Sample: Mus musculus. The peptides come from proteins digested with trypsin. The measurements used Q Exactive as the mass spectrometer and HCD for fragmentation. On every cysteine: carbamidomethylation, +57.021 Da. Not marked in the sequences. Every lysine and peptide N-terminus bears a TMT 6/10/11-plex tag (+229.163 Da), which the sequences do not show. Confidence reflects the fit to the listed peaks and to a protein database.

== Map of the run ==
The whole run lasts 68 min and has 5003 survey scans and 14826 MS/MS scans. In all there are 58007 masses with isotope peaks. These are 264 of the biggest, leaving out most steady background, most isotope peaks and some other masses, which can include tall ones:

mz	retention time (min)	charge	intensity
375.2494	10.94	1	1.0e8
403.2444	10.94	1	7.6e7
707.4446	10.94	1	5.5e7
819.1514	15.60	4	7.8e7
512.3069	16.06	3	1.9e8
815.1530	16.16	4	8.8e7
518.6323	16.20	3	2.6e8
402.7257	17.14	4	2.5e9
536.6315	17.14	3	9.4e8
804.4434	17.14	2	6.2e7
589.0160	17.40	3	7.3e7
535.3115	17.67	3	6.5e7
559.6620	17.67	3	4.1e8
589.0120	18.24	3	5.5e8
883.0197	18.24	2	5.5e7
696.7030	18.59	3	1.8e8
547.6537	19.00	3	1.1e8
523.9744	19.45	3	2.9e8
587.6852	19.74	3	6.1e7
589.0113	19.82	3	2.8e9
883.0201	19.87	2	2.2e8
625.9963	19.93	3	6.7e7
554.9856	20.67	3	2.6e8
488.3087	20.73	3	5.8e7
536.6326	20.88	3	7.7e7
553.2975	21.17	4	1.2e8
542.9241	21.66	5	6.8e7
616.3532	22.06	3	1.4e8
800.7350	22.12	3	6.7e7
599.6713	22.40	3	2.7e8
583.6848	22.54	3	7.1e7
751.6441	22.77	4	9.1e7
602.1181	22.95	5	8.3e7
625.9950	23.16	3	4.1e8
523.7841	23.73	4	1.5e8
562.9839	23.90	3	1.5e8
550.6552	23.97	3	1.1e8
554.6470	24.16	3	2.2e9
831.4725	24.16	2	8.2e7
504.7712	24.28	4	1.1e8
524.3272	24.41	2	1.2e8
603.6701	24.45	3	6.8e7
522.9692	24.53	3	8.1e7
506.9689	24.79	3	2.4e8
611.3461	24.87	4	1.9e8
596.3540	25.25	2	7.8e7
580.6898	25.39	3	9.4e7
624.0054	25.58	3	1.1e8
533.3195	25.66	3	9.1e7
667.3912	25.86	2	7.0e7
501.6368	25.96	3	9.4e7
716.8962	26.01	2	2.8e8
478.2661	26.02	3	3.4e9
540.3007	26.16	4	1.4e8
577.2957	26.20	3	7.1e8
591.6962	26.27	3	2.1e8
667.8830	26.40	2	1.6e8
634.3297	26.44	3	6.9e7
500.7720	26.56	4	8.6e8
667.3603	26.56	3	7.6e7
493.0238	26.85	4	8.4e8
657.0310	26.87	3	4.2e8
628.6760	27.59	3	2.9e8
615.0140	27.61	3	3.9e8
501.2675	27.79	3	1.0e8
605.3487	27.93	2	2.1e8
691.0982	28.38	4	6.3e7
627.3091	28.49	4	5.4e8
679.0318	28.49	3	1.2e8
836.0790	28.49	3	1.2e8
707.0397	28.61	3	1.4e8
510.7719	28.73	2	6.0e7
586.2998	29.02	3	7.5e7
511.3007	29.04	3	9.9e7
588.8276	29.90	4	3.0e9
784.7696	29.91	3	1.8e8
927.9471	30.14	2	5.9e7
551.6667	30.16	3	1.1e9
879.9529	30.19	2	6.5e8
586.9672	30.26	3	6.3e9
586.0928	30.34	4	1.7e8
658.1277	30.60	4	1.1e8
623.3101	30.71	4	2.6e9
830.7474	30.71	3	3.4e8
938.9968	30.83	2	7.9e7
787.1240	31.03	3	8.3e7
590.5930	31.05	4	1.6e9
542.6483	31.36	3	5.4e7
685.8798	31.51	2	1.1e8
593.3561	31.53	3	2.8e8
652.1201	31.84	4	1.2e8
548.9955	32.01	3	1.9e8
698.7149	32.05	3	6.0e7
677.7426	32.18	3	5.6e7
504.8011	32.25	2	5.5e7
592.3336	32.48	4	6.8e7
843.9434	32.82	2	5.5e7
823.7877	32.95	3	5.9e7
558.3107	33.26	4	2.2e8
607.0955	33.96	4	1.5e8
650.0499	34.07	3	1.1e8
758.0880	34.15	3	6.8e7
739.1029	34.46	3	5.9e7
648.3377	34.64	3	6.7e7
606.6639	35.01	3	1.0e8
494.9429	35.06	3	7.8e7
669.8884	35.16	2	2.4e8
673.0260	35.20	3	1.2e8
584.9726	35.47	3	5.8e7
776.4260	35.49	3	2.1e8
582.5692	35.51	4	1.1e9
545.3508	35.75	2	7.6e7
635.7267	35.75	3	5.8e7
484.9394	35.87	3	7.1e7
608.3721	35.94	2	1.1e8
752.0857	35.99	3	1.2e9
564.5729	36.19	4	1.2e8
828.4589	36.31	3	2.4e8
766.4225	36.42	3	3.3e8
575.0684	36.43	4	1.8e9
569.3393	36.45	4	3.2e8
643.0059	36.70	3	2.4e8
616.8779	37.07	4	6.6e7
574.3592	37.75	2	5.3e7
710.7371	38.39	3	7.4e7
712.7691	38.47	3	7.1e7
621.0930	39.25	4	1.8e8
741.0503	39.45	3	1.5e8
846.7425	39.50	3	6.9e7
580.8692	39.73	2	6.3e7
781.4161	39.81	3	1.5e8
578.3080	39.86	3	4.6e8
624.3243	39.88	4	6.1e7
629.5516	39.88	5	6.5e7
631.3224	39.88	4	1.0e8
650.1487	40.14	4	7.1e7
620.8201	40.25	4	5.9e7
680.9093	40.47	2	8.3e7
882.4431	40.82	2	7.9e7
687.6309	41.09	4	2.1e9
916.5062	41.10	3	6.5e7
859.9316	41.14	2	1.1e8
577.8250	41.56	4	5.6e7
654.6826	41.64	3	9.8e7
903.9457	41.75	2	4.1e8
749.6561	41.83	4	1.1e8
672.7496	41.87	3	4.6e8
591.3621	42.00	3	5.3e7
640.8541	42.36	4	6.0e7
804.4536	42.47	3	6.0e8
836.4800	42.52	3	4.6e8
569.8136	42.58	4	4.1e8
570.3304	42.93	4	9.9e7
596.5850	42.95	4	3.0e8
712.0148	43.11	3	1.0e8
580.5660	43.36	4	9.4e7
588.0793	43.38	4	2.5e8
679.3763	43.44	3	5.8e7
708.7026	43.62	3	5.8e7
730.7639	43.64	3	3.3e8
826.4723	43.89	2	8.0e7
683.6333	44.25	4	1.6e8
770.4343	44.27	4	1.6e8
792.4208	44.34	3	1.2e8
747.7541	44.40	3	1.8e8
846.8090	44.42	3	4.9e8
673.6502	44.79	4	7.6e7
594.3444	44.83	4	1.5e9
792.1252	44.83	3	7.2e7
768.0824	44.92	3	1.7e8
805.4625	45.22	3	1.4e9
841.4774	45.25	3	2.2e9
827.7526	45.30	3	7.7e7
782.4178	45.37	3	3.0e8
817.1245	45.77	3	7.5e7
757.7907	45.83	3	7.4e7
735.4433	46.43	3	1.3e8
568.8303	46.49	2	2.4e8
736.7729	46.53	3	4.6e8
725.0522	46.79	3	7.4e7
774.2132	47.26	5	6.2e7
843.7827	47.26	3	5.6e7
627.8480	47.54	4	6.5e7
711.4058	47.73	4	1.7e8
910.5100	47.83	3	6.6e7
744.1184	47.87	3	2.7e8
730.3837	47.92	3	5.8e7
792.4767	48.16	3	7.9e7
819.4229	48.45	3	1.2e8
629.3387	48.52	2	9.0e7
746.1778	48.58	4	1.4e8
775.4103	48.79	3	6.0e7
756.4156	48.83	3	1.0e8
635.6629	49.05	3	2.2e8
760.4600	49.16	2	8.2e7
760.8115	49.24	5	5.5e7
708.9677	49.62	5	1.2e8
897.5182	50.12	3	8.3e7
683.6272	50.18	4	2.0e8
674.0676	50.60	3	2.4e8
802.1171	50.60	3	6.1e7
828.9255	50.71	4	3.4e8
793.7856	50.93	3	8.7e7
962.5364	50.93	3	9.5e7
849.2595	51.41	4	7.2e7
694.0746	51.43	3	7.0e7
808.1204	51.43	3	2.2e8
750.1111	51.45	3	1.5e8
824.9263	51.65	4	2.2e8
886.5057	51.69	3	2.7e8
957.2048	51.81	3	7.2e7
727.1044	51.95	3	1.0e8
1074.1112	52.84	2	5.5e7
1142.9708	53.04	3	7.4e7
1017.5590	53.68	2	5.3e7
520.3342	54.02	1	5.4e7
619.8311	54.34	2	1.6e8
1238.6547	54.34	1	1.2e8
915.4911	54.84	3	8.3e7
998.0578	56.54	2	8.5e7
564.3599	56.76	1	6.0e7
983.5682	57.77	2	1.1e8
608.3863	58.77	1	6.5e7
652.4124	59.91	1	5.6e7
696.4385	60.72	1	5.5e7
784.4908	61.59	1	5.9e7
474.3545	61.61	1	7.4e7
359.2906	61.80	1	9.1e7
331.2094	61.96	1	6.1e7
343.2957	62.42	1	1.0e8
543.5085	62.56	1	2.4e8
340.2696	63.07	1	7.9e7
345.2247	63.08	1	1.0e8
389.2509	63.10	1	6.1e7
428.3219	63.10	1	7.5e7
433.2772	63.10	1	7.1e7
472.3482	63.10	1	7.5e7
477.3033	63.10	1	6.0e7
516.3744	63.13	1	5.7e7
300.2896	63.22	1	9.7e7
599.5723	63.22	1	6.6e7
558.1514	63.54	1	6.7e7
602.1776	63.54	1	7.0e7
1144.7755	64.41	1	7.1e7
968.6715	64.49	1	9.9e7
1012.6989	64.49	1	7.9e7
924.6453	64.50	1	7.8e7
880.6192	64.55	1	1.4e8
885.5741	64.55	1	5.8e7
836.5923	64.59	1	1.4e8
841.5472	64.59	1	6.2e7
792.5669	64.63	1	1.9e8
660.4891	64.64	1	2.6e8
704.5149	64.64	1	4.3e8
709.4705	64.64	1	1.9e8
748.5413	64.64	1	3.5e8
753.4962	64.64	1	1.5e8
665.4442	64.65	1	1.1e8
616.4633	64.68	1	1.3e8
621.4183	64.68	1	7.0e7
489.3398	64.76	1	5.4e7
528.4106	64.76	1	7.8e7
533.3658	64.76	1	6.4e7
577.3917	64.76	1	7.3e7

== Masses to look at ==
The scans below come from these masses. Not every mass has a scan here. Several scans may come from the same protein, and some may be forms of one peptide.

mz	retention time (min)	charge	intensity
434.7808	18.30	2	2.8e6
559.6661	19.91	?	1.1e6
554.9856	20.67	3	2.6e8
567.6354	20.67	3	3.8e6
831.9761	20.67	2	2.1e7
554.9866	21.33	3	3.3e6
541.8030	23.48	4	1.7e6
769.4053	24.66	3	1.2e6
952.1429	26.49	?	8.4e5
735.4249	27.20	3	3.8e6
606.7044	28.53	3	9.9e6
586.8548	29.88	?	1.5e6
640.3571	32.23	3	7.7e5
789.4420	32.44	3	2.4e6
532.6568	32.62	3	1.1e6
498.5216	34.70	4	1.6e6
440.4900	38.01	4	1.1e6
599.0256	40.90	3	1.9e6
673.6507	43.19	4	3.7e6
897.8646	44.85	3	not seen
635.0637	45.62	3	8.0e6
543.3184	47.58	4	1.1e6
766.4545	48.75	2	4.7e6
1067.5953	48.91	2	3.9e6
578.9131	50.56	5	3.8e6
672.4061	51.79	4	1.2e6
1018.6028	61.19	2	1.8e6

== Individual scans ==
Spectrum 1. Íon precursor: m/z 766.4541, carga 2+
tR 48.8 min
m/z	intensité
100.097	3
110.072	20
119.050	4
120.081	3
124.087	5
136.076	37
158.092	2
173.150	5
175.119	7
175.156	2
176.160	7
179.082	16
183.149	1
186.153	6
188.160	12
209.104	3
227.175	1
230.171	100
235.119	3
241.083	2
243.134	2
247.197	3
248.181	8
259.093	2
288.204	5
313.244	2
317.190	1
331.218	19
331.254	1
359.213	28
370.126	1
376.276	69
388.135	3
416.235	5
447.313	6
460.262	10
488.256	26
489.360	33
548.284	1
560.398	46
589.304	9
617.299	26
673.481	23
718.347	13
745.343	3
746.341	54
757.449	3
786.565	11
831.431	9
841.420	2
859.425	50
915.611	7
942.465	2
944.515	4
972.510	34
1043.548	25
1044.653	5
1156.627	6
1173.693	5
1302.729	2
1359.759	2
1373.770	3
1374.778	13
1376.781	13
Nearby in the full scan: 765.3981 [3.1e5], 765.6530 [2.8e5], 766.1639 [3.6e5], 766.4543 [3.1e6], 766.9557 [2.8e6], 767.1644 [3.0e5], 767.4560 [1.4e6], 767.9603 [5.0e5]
Candidate: EEEELIALK, 99%
Fragment annotation: {"230.171": "cleaved tag", "376.276": "y1", "746.341": "b4", "859.425": "b5", "560.398": "y3", "972.510": "b6", "489.360": "y2", "359.213": "b1", "488.256": "b2", "617.299": "b3", "1043.548": "b7", "673.481": "y4", "331.218": "a1", "718.347": "a4", "786.565": "y5", "460.262": "a2", "831.431": "a5", "589.304": "a3", "915.611": "y6", "1156.627": "b8", "1044.653": "y7", "1173.693": "y8", "944.515": "a6", "757.449": "p-H2O++", "388.135": "int(EEE)", "241.083": "int(EE-H2O)", "841.420": "b5-H2O", "259.093": "int(EE)", "243.134": "int(EL)", "370.126": "int(EEE-H2O)", "227.175": "int(LI)"}

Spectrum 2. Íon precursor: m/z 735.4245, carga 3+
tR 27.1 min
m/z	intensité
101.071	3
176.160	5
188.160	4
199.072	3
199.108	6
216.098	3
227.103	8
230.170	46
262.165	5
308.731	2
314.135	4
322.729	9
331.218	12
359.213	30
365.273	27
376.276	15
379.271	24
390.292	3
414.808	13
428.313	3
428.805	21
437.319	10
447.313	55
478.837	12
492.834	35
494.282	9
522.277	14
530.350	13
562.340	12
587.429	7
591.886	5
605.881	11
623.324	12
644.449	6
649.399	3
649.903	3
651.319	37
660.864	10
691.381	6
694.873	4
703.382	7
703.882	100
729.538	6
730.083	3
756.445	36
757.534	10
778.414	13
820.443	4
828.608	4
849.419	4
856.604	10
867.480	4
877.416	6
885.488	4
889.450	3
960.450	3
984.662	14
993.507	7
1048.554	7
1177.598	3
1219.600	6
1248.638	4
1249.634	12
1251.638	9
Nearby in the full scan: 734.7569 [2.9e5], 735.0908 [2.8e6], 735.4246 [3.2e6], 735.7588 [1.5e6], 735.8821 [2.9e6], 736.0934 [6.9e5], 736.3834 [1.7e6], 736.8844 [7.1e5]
Candidate: KGLVQPESQSEDAK as its M+1 isotope, 99%
Fragment annotation: {"447.313": "y2", "230.170": "cleaved tag", "492.834": "b5++", "379.271": "b3++", "428.805": "b4++", "376.276": "y1", "984.662": "b5", "778.414": "y5", "562.340": "y3", "605.881": "b7++", "757.534": "b3", "856.604": "b4", "322.729": "b2++", "993.507": "y7", "587.429": "b1", "691.381": "y4", "1219.600": "y9", "644.449": "b2", "729.538": "a3", "828.608": "a4", "314.135": "int(PES)", "649.903": "b8++ isotope", "649.399": "b8++", "101.071": "Q immonium", "889.450": "y6-NH3"}

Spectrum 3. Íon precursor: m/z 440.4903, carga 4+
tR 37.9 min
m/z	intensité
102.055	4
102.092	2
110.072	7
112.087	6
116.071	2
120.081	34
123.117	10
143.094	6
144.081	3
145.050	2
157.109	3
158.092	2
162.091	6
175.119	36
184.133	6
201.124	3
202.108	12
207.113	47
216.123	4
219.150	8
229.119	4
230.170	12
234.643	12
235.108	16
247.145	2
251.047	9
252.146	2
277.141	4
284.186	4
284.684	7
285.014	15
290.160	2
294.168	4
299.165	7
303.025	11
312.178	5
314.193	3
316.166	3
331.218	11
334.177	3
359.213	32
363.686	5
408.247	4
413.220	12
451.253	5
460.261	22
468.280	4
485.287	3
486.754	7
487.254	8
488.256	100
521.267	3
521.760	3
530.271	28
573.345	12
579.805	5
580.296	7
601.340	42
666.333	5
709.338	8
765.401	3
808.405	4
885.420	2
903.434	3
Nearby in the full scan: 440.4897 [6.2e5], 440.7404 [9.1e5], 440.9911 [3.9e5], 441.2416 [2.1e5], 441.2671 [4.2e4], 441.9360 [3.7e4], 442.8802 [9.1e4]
Candidate: EEIVSFVEEHRR, 99%
Fragment annotation: {"488.256": "b2", "207.113": "int(SF-CO)", "601.340": "b3", "175.119": "y1", "120.081": "F immonium", "359.213": "b1", "530.271": "y8++", "460.261": "a2", "235.108": "int(SF)", "573.345": "a3", "230.170": "cleaved tag", "413.220": "y6++", "234.643": "y3++", "331.218": "y2", "219.150": "int(FV-CO)", "709.338": "y5-NH3", "580.296": "y4-NH3", "110.072": "H immonium", "299.165": "y4++", "486.754": "y7++", "112.087": "R-NH3 immonium", "363.686": "y5++", "451.253": "y3-NH3", "579.805": "y9++", "808.405": "y6-NH3", "294.168": "int(HR)", "468.280": "y3", "102.055": "E immonium", "229.119": "int(VE)", "521.760": "y8-NH3++", "157.109": "y1-H2O", "316.166": "int(VSF-H2O)", "201.124": "int(VE-CO)", "314.193": "y2-NH3", "521.267": "y8-H2O++", "334.177": "int(VSF)", "247.145": "int(FV)", "290.160": "y4-H2O++", "158.092": "y1-NH3"}

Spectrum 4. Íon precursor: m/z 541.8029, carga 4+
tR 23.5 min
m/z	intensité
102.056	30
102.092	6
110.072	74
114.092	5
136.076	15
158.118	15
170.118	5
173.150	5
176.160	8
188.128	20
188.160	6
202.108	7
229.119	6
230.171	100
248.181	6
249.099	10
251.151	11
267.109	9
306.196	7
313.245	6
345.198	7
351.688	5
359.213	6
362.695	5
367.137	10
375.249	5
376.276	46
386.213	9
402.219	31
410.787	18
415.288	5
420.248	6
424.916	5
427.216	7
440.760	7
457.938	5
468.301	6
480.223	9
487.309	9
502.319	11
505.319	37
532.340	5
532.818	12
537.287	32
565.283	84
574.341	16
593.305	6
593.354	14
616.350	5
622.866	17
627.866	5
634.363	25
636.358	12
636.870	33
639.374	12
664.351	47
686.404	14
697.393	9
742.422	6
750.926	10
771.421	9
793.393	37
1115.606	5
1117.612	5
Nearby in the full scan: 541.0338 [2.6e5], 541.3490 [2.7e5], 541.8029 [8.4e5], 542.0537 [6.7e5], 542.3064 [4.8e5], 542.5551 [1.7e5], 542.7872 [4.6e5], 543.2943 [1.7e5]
Candidate: DGYVEVSGKHEEK, 99%
Fragment annotation: {"230.171": "cleaved tag", "565.283": "b3", "110.072": "H immonium", "664.351": "b4", "376.276": "y1", "505.319": "y2", "793.393": "b5", "636.870": "y7++", "537.287": "a3", "402.219": "b2", "102.056": "E immonium", "634.363": "y3", "136.076": "Y immonium", "686.404": "y8++", "593.354": "y6++", "639.374": "int(SGKH)", "636.358": "a4", "502.319": "int(SGK)", "249.099": "int(HE-H2O)", "750.926": "y9++", "487.309": "y2-H2O", "771.421": "y4", "386.213": "y4++", "267.109": "int(HE)", "697.393": "b9++", "345.198": "b1", "229.119": "int(VE)", "457.938": "y8+++", "616.350": "y3-H2O", "627.866": "y7-H2O++", "415.288": "int(GK)", "424.916": "y7+++"}

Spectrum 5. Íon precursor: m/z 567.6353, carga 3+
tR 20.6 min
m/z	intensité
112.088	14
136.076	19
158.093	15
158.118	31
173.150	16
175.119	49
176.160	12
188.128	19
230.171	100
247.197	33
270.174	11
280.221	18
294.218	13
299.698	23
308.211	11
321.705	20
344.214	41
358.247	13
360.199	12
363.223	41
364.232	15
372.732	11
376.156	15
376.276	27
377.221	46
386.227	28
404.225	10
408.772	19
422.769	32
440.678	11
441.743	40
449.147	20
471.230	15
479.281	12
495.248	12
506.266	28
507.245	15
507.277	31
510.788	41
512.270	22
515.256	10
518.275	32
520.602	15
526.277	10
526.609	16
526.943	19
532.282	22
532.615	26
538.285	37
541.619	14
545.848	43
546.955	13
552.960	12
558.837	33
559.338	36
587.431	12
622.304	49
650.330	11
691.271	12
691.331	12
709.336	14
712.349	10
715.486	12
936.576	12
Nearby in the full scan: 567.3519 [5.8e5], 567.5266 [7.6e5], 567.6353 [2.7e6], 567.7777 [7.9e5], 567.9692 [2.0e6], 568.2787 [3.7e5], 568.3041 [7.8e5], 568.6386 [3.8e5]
Candidate: KQEELETATR + a calcium ion in place of two protons (+37.947 Da) (site open), 25%
Fragment annotation: {"230.171": "cleaved tag", "175.119": "y1", "422.769": "b3++", "506.266": "b4++", "158.093": "y1-NH3", "112.088": "R-NH3 immonium", "358.247": "b2++", "294.218": "b1++", "587.431": "b1", "715.486": "b2"}

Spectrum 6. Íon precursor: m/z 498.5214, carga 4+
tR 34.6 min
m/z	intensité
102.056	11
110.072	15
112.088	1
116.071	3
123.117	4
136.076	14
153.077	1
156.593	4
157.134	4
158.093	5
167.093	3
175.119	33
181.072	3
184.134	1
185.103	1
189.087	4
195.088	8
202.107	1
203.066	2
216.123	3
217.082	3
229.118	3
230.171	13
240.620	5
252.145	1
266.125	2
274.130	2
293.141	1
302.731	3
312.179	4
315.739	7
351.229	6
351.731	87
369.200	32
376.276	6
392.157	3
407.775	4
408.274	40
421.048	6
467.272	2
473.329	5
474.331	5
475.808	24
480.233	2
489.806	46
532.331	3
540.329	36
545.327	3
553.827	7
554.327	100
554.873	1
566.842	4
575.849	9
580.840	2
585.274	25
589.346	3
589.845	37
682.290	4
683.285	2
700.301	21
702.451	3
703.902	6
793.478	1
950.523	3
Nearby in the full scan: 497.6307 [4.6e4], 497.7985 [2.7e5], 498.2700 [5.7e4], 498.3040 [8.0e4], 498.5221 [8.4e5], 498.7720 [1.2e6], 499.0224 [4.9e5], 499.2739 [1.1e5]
Candidate: KDLYEAIDSEGHR, 99%
Fragment annotation: {"554.327": "b5++", "351.731": "b2++", "489.806": "b4++", "408.274": "b3++", "589.845": "b6++", "175.119": "y1", "369.200": "y3", "585.274": "y5", "700.301": "y6", "110.072": "H immonium", "136.076": "Y immonium", "230.171": "cleaved tag", "102.056": "E immonium", "195.088": "int(GH)", "703.902": "b8++", "158.093": "y1-NH3", "240.620": "y4-H2O++", "156.593": "y2++", "312.179": "y2", "682.290": "y6-H2O", "189.087": "int(SE-CO)", "229.118": "int(DL)", "545.327": "b5-H2O++", "702.451": "b2", "167.093": "int(GH-CO)", "217.082": "int(SE)", "480.233": "y4-H2O", "580.840": "b6-H2O++", "203.066": "int(DS)", "293.141": "y5++", "112.088": "R-NH3 immonium", "185.103": "y3++"}

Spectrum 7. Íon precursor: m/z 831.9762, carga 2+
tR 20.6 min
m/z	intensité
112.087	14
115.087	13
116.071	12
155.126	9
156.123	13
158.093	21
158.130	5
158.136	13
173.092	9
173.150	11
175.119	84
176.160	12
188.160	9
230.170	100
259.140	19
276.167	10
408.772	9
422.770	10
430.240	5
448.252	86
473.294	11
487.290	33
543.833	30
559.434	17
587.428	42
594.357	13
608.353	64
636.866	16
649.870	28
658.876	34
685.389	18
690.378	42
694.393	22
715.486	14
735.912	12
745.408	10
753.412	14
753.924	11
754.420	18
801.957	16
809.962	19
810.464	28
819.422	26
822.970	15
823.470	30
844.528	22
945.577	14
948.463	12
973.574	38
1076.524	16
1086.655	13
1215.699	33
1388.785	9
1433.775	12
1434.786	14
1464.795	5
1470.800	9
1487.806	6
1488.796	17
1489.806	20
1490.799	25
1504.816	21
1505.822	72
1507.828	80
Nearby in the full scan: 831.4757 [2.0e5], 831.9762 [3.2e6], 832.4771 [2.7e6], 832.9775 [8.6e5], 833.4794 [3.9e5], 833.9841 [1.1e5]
Candidate: KQEELETATR, 99%
Fragment annotation: {"230.170": "cleaved tag", "448.252": "y4", "175.119": "y1", "608.353": "b6++", "690.378": "y6", "587.428": "b1", "973.574": "b4", "658.876": "b7++", "1215.699": "b6", "823.470": "p-H2O++ isotope", "543.833": "b5++", "649.870": "b7-H2O++", "819.422": "y7", "844.528": "b3", "694.393": "b8++", "158.093": "y1-NH3", "259.140": "y2-NH3", "685.389": "b8-H2O++", "559.434": "a1", "1076.524": "y9", "822.970": "p-H2O++", "715.486": "b2", "945.577": "a4", "112.087": "R-NH3 immonium", "1086.655": "b5", "735.912": "b9-H2O++", "948.463": "y8", "276.167": "y2", "173.092": "int(TA)", "430.240": "y4-H2O"}

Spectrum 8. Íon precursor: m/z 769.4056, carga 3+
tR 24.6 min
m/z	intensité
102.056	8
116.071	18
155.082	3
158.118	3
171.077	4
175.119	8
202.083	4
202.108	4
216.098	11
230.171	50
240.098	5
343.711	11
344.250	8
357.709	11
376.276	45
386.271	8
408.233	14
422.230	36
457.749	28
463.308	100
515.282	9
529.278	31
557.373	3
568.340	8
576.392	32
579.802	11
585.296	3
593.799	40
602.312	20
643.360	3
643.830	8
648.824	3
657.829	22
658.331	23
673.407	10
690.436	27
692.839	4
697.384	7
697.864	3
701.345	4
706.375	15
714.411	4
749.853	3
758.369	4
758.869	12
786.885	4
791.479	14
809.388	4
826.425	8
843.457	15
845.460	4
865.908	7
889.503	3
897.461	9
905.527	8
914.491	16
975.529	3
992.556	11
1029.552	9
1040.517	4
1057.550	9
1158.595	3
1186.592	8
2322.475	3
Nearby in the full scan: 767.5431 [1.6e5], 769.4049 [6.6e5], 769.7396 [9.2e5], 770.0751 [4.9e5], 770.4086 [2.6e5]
Candidate: RQAEEAE(+14.02)EQSNTNLSK, 90%
Fragment annotation: {"463.308": "y2", "230.171": "cleaved tag", "376.276": "y1", "593.799": "b8++", "422.230": "b5++", "576.392": "y3", "529.278": "b7++", "457.749": "b6++", "690.436": "y4", "658.331": "b9++ isotope", "657.829": "b9++", "914.491": "b6", "843.457": "b5", "791.479": "y5", "357.709": "b4++", "992.556": "y7", "216.098": "int(QS)", "673.407": "y4-NH3", "897.461": "b6-NH3", "1029.552": "a7", "1057.550": "b7", "905.527": "y6", "826.425": "b5-NH3", "386.271": "b1", "1186.592": "b8", "102.056": "E immonium", "568.340": "b3-NH3", "697.384": "b4-NH3", "865.908": "b13++", "202.083": "int(SN)", "714.411": "b4", "758.369": "b11++", "1040.517": "b7-NH3", "701.345": "b10++", "975.529": "y7-NH3", "749.853": "b11-NH3++", "648.824": "b9-H2O++", "1158.595": "a8", "557.373": "a3"}

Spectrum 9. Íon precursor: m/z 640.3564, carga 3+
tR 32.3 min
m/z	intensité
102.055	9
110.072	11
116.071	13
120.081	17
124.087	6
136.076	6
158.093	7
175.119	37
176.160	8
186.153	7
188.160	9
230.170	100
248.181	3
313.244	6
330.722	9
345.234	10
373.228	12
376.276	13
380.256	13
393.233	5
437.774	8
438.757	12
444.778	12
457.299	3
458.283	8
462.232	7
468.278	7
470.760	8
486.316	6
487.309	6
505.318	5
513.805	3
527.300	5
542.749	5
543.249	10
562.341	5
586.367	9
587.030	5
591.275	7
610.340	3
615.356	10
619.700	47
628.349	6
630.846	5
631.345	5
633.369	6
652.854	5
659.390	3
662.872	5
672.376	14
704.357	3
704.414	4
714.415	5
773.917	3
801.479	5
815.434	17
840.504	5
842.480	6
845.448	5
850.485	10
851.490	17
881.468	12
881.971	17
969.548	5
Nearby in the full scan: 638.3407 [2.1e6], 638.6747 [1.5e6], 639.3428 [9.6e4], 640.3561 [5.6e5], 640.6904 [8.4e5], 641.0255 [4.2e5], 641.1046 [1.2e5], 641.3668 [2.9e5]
Candidate: E(+14.02)LEGE(+14.02)VESEQKR, 90%
Fragment annotation: {"230.170": "cleaved tag", "175.119": "y1", "815.434": "b5", "672.376": "b4", "373.228": "b1", "438.757": "y5++", "345.234": "a1", "615.356": "b3", "102.055": "E immonium", "330.722": "y3++", "158.093": "y1-NH3", "486.316": "b2", "652.854": "y9++", "773.917": "y11++"}

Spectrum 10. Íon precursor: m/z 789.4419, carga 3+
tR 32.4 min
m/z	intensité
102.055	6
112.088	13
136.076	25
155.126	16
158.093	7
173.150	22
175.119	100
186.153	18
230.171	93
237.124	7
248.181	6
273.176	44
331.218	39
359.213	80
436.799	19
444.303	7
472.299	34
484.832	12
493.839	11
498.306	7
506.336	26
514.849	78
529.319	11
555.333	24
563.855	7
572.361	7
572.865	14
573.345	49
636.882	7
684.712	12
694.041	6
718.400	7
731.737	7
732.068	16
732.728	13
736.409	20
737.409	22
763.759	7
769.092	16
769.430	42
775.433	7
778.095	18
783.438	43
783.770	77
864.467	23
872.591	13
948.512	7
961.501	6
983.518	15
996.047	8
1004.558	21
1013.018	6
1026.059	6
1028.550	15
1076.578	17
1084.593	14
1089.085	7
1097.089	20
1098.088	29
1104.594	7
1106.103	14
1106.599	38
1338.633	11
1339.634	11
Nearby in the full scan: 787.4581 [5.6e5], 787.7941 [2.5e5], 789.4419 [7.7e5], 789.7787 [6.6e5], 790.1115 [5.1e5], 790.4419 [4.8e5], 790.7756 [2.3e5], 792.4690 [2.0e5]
Candidate: ELTYQTEEDRKNILR, 50% or ELTYQTEEDRKNLLR, 50%
The I/L forms fit the peaks equally well.
Fragment annotation for the first candidate: {"175.119": "y1", "230.171": "cleaved tag", "359.213": "b1", "514.849": "y6++", "783.770": "p-NH3+++", "573.345": "b3", "783.438": "p-H2O+++", "331.218": "a1", "472.299": "b2", "506.336": "y6-NH3++", "136.076": "Y immonium", "555.333": "b3-H2O", "864.467": "b5", "1004.558": "y14++", "736.409": "b4", "436.799": "y5++", "983.518": "b12++", "112.088": "R-NH3 immonium", "872.591": "y5", "1339.634": "b9 isotope", "1338.633": "b9", "996.047": "y14-NH3++", "572.361": "y7++", "158.093": "y1-NH3", "636.882": "y8++", "444.303": "a2", "563.855": "y7-NH3++", "718.400": "b4-H2O", "498.306": "y4-NH3", "102.055": "E immonium"}

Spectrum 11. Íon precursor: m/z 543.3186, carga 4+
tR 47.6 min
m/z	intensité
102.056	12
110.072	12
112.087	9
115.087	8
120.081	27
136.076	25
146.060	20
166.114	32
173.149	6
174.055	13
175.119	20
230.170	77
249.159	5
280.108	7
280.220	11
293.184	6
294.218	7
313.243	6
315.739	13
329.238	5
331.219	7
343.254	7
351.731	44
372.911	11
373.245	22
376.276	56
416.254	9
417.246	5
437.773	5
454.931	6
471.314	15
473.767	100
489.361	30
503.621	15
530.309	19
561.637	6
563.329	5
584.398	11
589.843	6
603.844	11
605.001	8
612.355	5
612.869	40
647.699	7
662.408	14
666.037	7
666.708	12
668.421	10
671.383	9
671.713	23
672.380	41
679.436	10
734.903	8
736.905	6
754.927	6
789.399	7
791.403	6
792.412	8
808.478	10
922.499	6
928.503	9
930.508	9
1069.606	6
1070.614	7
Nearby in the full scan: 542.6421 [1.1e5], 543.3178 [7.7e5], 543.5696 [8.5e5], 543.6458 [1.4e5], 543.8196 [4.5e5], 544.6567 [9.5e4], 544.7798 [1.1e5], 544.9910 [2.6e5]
Candidate: KDEDLFREW(+3.99)LK, 90%
Fragment annotation: {"473.767": "b4++", "230.170": "cleaved tag", "376.276": "y1", "351.731": "b2++", "612.869": "y7++", "489.361": "y2", "120.081": "F immonium", "530.309": "b5++", "662.408": "y3-NH3", "102.056": "E immonium", "603.844": "b6++", "808.478": "y4", "679.436": "y3", "112.087": "R-NH3 immonium", "416.254": "b3++", "792.412": "y10++", "734.903": "y9++", "294.218": "b1++", "454.931": "b7+++"}

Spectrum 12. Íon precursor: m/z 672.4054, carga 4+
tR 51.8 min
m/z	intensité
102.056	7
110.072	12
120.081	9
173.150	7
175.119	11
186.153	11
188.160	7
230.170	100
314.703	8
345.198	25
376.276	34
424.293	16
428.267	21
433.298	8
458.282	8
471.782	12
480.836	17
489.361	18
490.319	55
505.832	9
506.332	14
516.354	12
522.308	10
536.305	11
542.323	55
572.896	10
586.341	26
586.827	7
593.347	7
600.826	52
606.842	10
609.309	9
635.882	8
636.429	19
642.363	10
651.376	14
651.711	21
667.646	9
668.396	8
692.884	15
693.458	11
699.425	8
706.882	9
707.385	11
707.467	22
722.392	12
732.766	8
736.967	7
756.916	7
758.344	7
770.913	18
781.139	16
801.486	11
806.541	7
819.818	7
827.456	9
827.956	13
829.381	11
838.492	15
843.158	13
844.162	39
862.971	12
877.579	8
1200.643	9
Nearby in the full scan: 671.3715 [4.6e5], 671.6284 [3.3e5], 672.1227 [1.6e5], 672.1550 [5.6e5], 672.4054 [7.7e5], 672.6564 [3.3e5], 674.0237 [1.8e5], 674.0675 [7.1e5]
Candidate: DLQLRLDEAEQLALKGGK as its M+2 isotope, 99%
Fragment annotation: {"230.170": "cleaved tag", "542.323": "b7++", "490.319": "y3", "376.276": "y1", "586.341": "b3", "345.198": "b1", "428.267": "b5++", "770.913": "b11++", "480.836": "y5++", "424.293": "y4++", "838.492": "b5-NH3", "827.956": "b12++ isotope", "516.354": "y6++", "862.971": "b13++", "707.385": "b10++ isotope", "801.486": "y11++", "572.896": "y7++", "642.363": "b9++", "606.842": "b8++", "706.882": "b10++", "827.456": "b12++", "667.646": "p-NH3++++", "433.298": "y2", "699.425": "b4", "458.282": "b2", "736.967": "y10++", "102.056": "E immonium"}

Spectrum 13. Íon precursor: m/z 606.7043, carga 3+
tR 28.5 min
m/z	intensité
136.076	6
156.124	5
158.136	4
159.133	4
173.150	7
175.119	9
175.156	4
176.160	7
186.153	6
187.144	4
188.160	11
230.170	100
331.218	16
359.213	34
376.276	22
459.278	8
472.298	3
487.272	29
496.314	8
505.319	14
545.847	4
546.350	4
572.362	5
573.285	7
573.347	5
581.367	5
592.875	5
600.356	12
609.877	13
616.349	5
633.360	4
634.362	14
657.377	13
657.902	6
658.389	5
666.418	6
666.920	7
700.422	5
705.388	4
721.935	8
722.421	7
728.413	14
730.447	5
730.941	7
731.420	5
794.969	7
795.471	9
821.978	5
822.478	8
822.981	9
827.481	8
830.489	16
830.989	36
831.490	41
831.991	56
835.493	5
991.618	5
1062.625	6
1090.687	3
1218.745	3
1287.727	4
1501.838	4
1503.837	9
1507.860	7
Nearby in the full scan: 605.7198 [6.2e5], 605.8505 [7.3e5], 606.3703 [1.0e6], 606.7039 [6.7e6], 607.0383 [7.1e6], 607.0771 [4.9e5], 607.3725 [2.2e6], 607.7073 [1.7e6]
Candidate: EQLGAVKEEK, 99%
Fragment annotation: {"230.170": "cleaved tag", "359.213": "b1", "487.272": "b2", "376.276": "y1", "331.218": "a1", "634.362": "y3", "728.413": "b5", "505.319": "y2", "657.377": "b4", "609.877": "y7++", "600.356": "b3", "459.278": "a2", "827.481": "b6", "721.935": "y9-NH3++", "496.314": "y4++", "666.920": "y8++ isotope", "657.902": "y8-NH3++", "666.418": "y8++", "700.422": "a5", "991.618": "y4", "616.349": "y3-H2O", "730.447": "y9++", "581.367": "y6++", "592.875": "b7++", "572.362": "a3", "546.350": "y5++ isotope", "545.847": "y5++", "1090.687": "y5", "1218.745": "y7"}

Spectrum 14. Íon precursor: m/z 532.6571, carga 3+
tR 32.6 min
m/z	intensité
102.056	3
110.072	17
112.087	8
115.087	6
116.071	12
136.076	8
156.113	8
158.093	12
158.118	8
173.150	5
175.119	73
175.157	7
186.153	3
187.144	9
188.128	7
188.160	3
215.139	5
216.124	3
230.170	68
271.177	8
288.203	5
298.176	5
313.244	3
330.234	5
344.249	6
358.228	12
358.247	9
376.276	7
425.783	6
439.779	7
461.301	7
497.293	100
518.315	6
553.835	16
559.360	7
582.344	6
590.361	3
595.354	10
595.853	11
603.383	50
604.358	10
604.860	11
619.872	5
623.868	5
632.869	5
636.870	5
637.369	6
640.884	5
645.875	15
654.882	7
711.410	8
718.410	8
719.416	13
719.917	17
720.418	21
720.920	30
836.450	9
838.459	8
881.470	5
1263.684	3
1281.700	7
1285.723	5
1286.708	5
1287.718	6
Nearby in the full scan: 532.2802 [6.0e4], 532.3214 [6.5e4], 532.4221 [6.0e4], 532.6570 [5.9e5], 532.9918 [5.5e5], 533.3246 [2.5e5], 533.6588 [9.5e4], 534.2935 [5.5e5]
Candidate: QKYDITTLR, 99%
Fragment annotation: {"497.293": "b4++", "175.119": "y1", "230.170": "cleaved tag", "603.383": "y5", "553.835": "b5++", "645.875": "b7-H2O++", "358.228": "b1", "158.093": "y1-NH3", "595.853": "b6-H2O++ isotope", "604.860": "b6++ isotope", "595.354": "b6-H2O++", "604.358": "b6++", "358.247": "b2++", "187.144": "int(IT-CO)", "112.087": "R-NH3 immonium", "136.076": "Y immonium", "718.410": "y6", "271.177": "y2-NH3", "439.779": "b3++", "654.882": "b7++", "619.872": "y8++", "330.234": "a1", "215.139": "int(IT)", "881.470": "y7", "288.203": "y2"}

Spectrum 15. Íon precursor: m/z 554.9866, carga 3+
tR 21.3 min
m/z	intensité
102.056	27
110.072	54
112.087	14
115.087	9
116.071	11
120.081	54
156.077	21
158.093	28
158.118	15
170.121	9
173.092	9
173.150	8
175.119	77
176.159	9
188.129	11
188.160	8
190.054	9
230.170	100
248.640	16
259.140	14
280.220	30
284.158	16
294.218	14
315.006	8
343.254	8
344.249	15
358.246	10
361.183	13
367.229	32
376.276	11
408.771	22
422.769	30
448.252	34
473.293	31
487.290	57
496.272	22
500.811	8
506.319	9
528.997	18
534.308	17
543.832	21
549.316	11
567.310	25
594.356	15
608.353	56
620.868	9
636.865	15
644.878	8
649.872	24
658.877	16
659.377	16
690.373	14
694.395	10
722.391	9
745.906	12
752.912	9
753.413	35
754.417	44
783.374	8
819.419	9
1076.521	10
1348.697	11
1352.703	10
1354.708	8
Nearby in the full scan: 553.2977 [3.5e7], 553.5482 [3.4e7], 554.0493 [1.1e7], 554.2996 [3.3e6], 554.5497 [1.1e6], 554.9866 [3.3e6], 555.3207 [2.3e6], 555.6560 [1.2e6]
Same neutral mass as scan 7, in a different charge state. Shared peaks include that scan's b6++, b7++, b8++, y1, y4, y6, y7 and y9.
Candidate: KQEELETATR, 99%
Fragment annotation: {"230.170": "cleaved tag", "175.119": "y1", "487.290": "b4++", "608.353": "b6++", "448.252": "y4", "422.769": "b3++", "158.093": "y1-NH3", "102.056": "E immonium", "649.872": "b7-H2O++", "543.832": "b5++", "659.377": "b7++ isotope", "658.877": "b7++", "259.140": "y2-NH3", "294.218": "b1++", "112.087": "R-NH3 immonium", "690.373": "y6", "549.316": "p-NH3+++", "358.246": "b2++", "1076.521": "y9", "694.395": "b8++", "819.419": "y7"}

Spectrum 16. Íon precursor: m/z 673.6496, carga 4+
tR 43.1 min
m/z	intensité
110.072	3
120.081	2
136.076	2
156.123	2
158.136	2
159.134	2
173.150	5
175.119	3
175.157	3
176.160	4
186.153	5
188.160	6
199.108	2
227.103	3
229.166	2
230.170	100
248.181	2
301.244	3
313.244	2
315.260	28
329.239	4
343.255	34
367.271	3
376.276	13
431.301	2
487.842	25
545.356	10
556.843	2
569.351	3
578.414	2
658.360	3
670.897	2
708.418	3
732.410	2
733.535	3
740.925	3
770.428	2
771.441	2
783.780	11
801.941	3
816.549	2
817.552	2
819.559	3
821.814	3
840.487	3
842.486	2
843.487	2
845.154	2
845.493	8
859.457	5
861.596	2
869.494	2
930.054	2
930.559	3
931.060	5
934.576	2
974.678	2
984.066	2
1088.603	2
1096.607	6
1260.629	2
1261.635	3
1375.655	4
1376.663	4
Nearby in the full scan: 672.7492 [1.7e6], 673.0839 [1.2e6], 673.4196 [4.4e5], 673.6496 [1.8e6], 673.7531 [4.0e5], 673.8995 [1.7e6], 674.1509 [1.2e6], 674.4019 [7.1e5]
Candidate: unassigned

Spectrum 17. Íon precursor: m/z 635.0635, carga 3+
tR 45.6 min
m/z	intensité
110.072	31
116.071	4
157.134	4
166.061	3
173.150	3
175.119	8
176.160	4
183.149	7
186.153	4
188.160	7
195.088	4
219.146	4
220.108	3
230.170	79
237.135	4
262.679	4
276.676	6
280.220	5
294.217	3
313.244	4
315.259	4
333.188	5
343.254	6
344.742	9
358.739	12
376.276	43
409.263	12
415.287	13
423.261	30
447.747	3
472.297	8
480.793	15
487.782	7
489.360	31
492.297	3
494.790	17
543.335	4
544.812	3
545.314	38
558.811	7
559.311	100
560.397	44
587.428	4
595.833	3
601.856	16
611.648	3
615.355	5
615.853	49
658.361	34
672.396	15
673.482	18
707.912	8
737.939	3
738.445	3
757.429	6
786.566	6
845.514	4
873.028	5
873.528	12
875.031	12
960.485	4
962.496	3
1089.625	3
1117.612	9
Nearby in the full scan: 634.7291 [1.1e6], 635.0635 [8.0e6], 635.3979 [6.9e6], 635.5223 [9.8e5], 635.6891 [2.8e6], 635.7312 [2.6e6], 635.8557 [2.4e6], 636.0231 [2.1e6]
Compared with scan 1, this peptide measures about 371.28 Da heavier. Recurring here: scan 1's y1, y2, y3, y4 and y5. Shifted by that mass: that scan's b4 to 1117.612 (b5 here).
Candidate: KEEE(+14.02)ELIALK, 55% or KEEEE(+14.02)LIALK, 35%
Same sequence; the site is what is uncertain.
Fragment annotation for the first candidate: {"559.311": "b5++", "230.170": "cleaved tag", "615.853": "b6++", "560.397": "y3", "376.276": "y1", "489.360": "y2", "423.261": "b3++", "673.482": "y4", "494.790": "b4++", "672.396": "b7++", "358.739": "b2++", "1117.612": "b5", "707.912": "b8++", "786.566": "y5", "587.428": "b1", "845.514": "b3", "1089.625": "a5", "294.217": "b1++"}

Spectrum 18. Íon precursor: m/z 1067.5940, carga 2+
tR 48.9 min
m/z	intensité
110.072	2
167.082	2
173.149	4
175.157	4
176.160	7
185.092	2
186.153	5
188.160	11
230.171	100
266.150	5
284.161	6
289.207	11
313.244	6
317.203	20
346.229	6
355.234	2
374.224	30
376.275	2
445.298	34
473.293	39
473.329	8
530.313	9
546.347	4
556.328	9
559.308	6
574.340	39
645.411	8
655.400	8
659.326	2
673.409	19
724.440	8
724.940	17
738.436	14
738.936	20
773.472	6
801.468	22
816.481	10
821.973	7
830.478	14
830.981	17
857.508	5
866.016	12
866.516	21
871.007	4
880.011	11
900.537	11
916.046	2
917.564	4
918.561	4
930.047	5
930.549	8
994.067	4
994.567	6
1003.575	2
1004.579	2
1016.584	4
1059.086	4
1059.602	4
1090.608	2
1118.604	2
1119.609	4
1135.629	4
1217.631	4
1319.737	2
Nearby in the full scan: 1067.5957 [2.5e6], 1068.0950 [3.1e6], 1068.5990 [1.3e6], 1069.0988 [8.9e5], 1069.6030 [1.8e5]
Candidate: SGVTVQVW(+31.99)KPSVVEE, 90%
Fragment annotation: {"230.171": "cleaved tag", "473.293": "b3", "574.340": "b4", "445.298": "a3", "374.224": "b2", "801.468": "b6", "317.203": "b1", "738.936": "b9++ isotope", "673.409": "b5", "830.981": "b11++ isotope", "830.478": "b11++", "738.436": "b9++", "900.537": "b7", "289.207": "a1", "880.011": "b12++", "556.328": "b4-H2O", "645.411": "a5", "655.400": "b5-H2O", "346.229": "a2", "994.567": "b14++ isotope", "284.161": "int(PSV)", "773.472": "a6", "266.150": "int(PSV-H2O)", "871.007": "b12-H2O++", "1217.631": "y8-NH3", "1016.584": "y7", "994.067": "b14++", "546.347": "a4", "1059.086": "p-NH3++", "1118.604": "b8", "659.326": "y6", "185.092": "int(PS)", "167.082": "int(PS-H2O)", "1090.608": "a8"}

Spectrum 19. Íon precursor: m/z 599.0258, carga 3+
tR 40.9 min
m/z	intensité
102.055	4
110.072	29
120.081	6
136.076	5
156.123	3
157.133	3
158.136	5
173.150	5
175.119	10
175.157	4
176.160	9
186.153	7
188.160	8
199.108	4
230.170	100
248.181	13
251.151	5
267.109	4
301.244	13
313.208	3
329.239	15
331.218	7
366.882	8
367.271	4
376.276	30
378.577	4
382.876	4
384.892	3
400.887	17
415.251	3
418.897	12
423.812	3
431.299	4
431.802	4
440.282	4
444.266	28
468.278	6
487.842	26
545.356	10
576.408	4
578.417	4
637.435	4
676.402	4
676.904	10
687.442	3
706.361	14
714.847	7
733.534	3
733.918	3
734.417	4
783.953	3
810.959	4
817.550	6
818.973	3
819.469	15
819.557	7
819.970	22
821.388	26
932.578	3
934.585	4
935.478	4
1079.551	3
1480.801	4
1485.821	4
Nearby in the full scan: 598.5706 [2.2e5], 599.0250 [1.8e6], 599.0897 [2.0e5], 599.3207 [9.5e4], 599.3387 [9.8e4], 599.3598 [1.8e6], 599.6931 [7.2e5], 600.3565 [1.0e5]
Candidate: VDFDDIQKK, 99%
Fragment annotation: {"230.170": "cleaved tag", "376.276": "y1", "444.266": "b2", "821.388": "b5", "487.842": "y4++", "329.239": "b1", "706.361": "b4", "301.244": "a1", "545.356": "y5++", "120.081": "F immonium", "367.271": "y2++", "431.802": "y3++ isotope", "431.299": "y3++", "676.402": "y7++", "734.417": "y8++ isotope", "733.918": "y8++", "733.534": "y2"}

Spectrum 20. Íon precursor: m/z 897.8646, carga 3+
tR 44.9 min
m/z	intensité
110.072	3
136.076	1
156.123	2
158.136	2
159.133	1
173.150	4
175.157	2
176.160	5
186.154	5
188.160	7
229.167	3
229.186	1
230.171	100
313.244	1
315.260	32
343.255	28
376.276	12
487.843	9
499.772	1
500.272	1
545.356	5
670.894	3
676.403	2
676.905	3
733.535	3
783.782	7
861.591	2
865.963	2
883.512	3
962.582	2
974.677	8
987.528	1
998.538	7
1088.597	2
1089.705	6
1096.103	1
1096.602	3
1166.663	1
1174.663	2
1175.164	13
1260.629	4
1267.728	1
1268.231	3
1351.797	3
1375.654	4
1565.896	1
Candidate: IPEGE(+14.02)KVDFDDIQKK, 45% or IPE(+14.02)GEKVDFDDIQKK, 45%
Same sequence; the site is what is uncertain.
Fragment annotation for the first candidate: {"230.171": "cleaved tag", "315.260": "a1", "343.255": "b1", "1175.164": "y14++", "376.276": "y1", "487.843": "y4++", "974.677": "y4", "783.782": "y14+++", "1089.705": "y5", "545.356": "y5++", "733.535": "y2", "1351.797": "y7", "883.512": "int(PEGE(+14.02)KV)", "670.894": "b8++", "861.591": "y3", "676.403": "y7++", "1166.663": "y14-NH3++", "1565.896": "y9"}

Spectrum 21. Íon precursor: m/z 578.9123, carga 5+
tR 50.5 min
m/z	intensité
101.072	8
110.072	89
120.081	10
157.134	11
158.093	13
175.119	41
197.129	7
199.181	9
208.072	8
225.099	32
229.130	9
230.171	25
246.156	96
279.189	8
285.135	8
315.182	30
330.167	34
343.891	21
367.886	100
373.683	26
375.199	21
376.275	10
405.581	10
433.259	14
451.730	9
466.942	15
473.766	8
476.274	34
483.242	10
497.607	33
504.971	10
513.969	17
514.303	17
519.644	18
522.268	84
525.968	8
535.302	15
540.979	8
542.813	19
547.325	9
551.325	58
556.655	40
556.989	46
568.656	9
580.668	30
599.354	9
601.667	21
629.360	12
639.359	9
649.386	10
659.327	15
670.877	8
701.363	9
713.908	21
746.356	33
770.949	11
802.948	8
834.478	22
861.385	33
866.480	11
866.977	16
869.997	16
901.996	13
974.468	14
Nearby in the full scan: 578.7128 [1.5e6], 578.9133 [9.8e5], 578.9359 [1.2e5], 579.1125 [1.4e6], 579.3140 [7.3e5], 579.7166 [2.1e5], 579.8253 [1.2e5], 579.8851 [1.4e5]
Candidate: RQN(+0.98)KDLM(+15.99)ELQALIDSHFEAR as its M+1 isotope, 80% or RQ(+0.98)NKDLM(+15.99)ELQALIDSHFEAR as its M+1 isotope, 10%
Fragment annotation for the first candidate: {"367.886": "b5+++", "246.156": "y2", "110.072": "H immonium", "522.268": "y4", "551.325": "b5++", "175.119": "y1", "330.167": "y5++", "746.356": "y6", "497.607": "b8+++", "861.385": "y7", "225.099": "int(SH)", "315.182": "b3++", "373.683": "y6++", "230.171": "cleaved tag", "601.667": "b11+++", "375.199": "y3", "542.813": "b5-NH3++", "866.977": "b10++ isotope", "659.327": "y5", "535.302": "b9+++", "974.468": "y8", "901.996": "b11++", "158.093": "y1-NH3", "629.360": "b3", "866.480": "b10++", "120.081": "F immonium", "405.581": "b6+++", "599.354": "b6-NH3++", "229.130": "y2-NH3", "639.359": "b12+++", "101.072": "Q immonium", "285.135": "int(HF)"}

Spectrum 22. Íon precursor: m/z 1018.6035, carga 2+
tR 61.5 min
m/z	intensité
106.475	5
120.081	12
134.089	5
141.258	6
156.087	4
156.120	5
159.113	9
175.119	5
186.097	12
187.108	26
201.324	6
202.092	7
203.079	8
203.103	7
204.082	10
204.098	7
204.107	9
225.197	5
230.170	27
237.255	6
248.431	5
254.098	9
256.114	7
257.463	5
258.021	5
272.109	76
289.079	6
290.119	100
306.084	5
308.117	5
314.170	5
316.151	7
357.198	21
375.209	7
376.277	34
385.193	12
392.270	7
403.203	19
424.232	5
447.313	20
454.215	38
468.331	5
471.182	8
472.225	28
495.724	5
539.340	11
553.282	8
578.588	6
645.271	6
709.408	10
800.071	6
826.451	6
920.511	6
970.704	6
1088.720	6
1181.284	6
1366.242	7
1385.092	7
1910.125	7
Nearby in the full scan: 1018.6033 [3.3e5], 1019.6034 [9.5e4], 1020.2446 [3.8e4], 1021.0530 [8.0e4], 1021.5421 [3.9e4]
Candidate: unassigned

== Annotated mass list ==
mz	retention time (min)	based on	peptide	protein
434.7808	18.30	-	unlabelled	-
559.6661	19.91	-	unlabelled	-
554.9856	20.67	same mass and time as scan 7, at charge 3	KQEELETATR	Gpd2
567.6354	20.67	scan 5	KQEELETATR and a calcium ion in place of two protons (+37.947 Da), position not fixed by the fragments (only a guess)	Gpd2, if the peptide is right
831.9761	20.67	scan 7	KQEELETATR	Gpd2
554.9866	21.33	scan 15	KQEELETATR	Gpd2
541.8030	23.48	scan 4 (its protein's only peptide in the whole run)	DGYVEVSGKHEEK	Hspb8 (rests on one peptide)
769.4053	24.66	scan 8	RQAEEAE(+14.02)EQSNTNLSK	Myh2
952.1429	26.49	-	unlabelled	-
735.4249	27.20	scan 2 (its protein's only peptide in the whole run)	KGLVQPESQSEDAK as its M+1 isotope	Mia3 (rests on one peptide)
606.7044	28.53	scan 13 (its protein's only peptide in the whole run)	EQLGAVKEEK	Arhgap10 (rests on one peptide)
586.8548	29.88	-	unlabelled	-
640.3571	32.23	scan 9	E(+14.02)LEGE(+14.02)VESEQKR	Myh2
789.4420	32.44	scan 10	ELTYQTEEDRKNILR (I or L uncertain)	Myh2 (or a close relative)
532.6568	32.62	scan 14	QKYDITTLR	Tnnt3
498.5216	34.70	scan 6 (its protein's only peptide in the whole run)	KDLYEAIDSEGHR	Smim8 (rests on one peptide)
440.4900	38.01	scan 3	EEIVSFVEEHRR	Casq1
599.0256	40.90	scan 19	VDFDDIQKK	Tnnt3
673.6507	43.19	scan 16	unlabelled	-
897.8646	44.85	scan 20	IPEGE(+14.02)KVDFDDIQKK (site uncertain)	Tnnt3
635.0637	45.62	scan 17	KEEE(+14.02)ELIALK (site uncertain)	Tnnt3 (or a close relative)
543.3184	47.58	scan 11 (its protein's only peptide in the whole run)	KDEDLFREW(+3.99)LK	Banf1 (rests on one peptide)
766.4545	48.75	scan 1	EEEELIALK	Tnnt3 (or a close relative)
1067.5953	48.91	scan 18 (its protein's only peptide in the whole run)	SGVTVQVW(+31.99)KPSVVEE	Synpo2 (rests on one peptide)
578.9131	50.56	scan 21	RQN(+0.98)KDLM(+15.99)ELQALIDSHFEAR as its M+1 isotope (uncertain)	Tnnt3
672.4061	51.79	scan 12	DLQLRLDEAEQLALKGGK as its M+2 isotope	Myh2
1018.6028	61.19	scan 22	unlabelled	-

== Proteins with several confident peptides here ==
- Scans 1, 14, 17, 19, 20 and 21: 6 peptides of Troponin T, fast skeletal muscle (Tnnt3, Q9QZ47). These scans cover residues 62-96, 98-107 and 238-246 of its 272 residues. 2 of the peptides could also come from a close relative.
- Scans 8, 9, 10 and 12: 4 peptides of Myosin-2 (Myh2, G3UW82). These scans cover residues 1799-1816, 1828-1839, 1856-1870 and 1887-1902 of its 1942 residues. 1 of the peptides could also come from a close relative.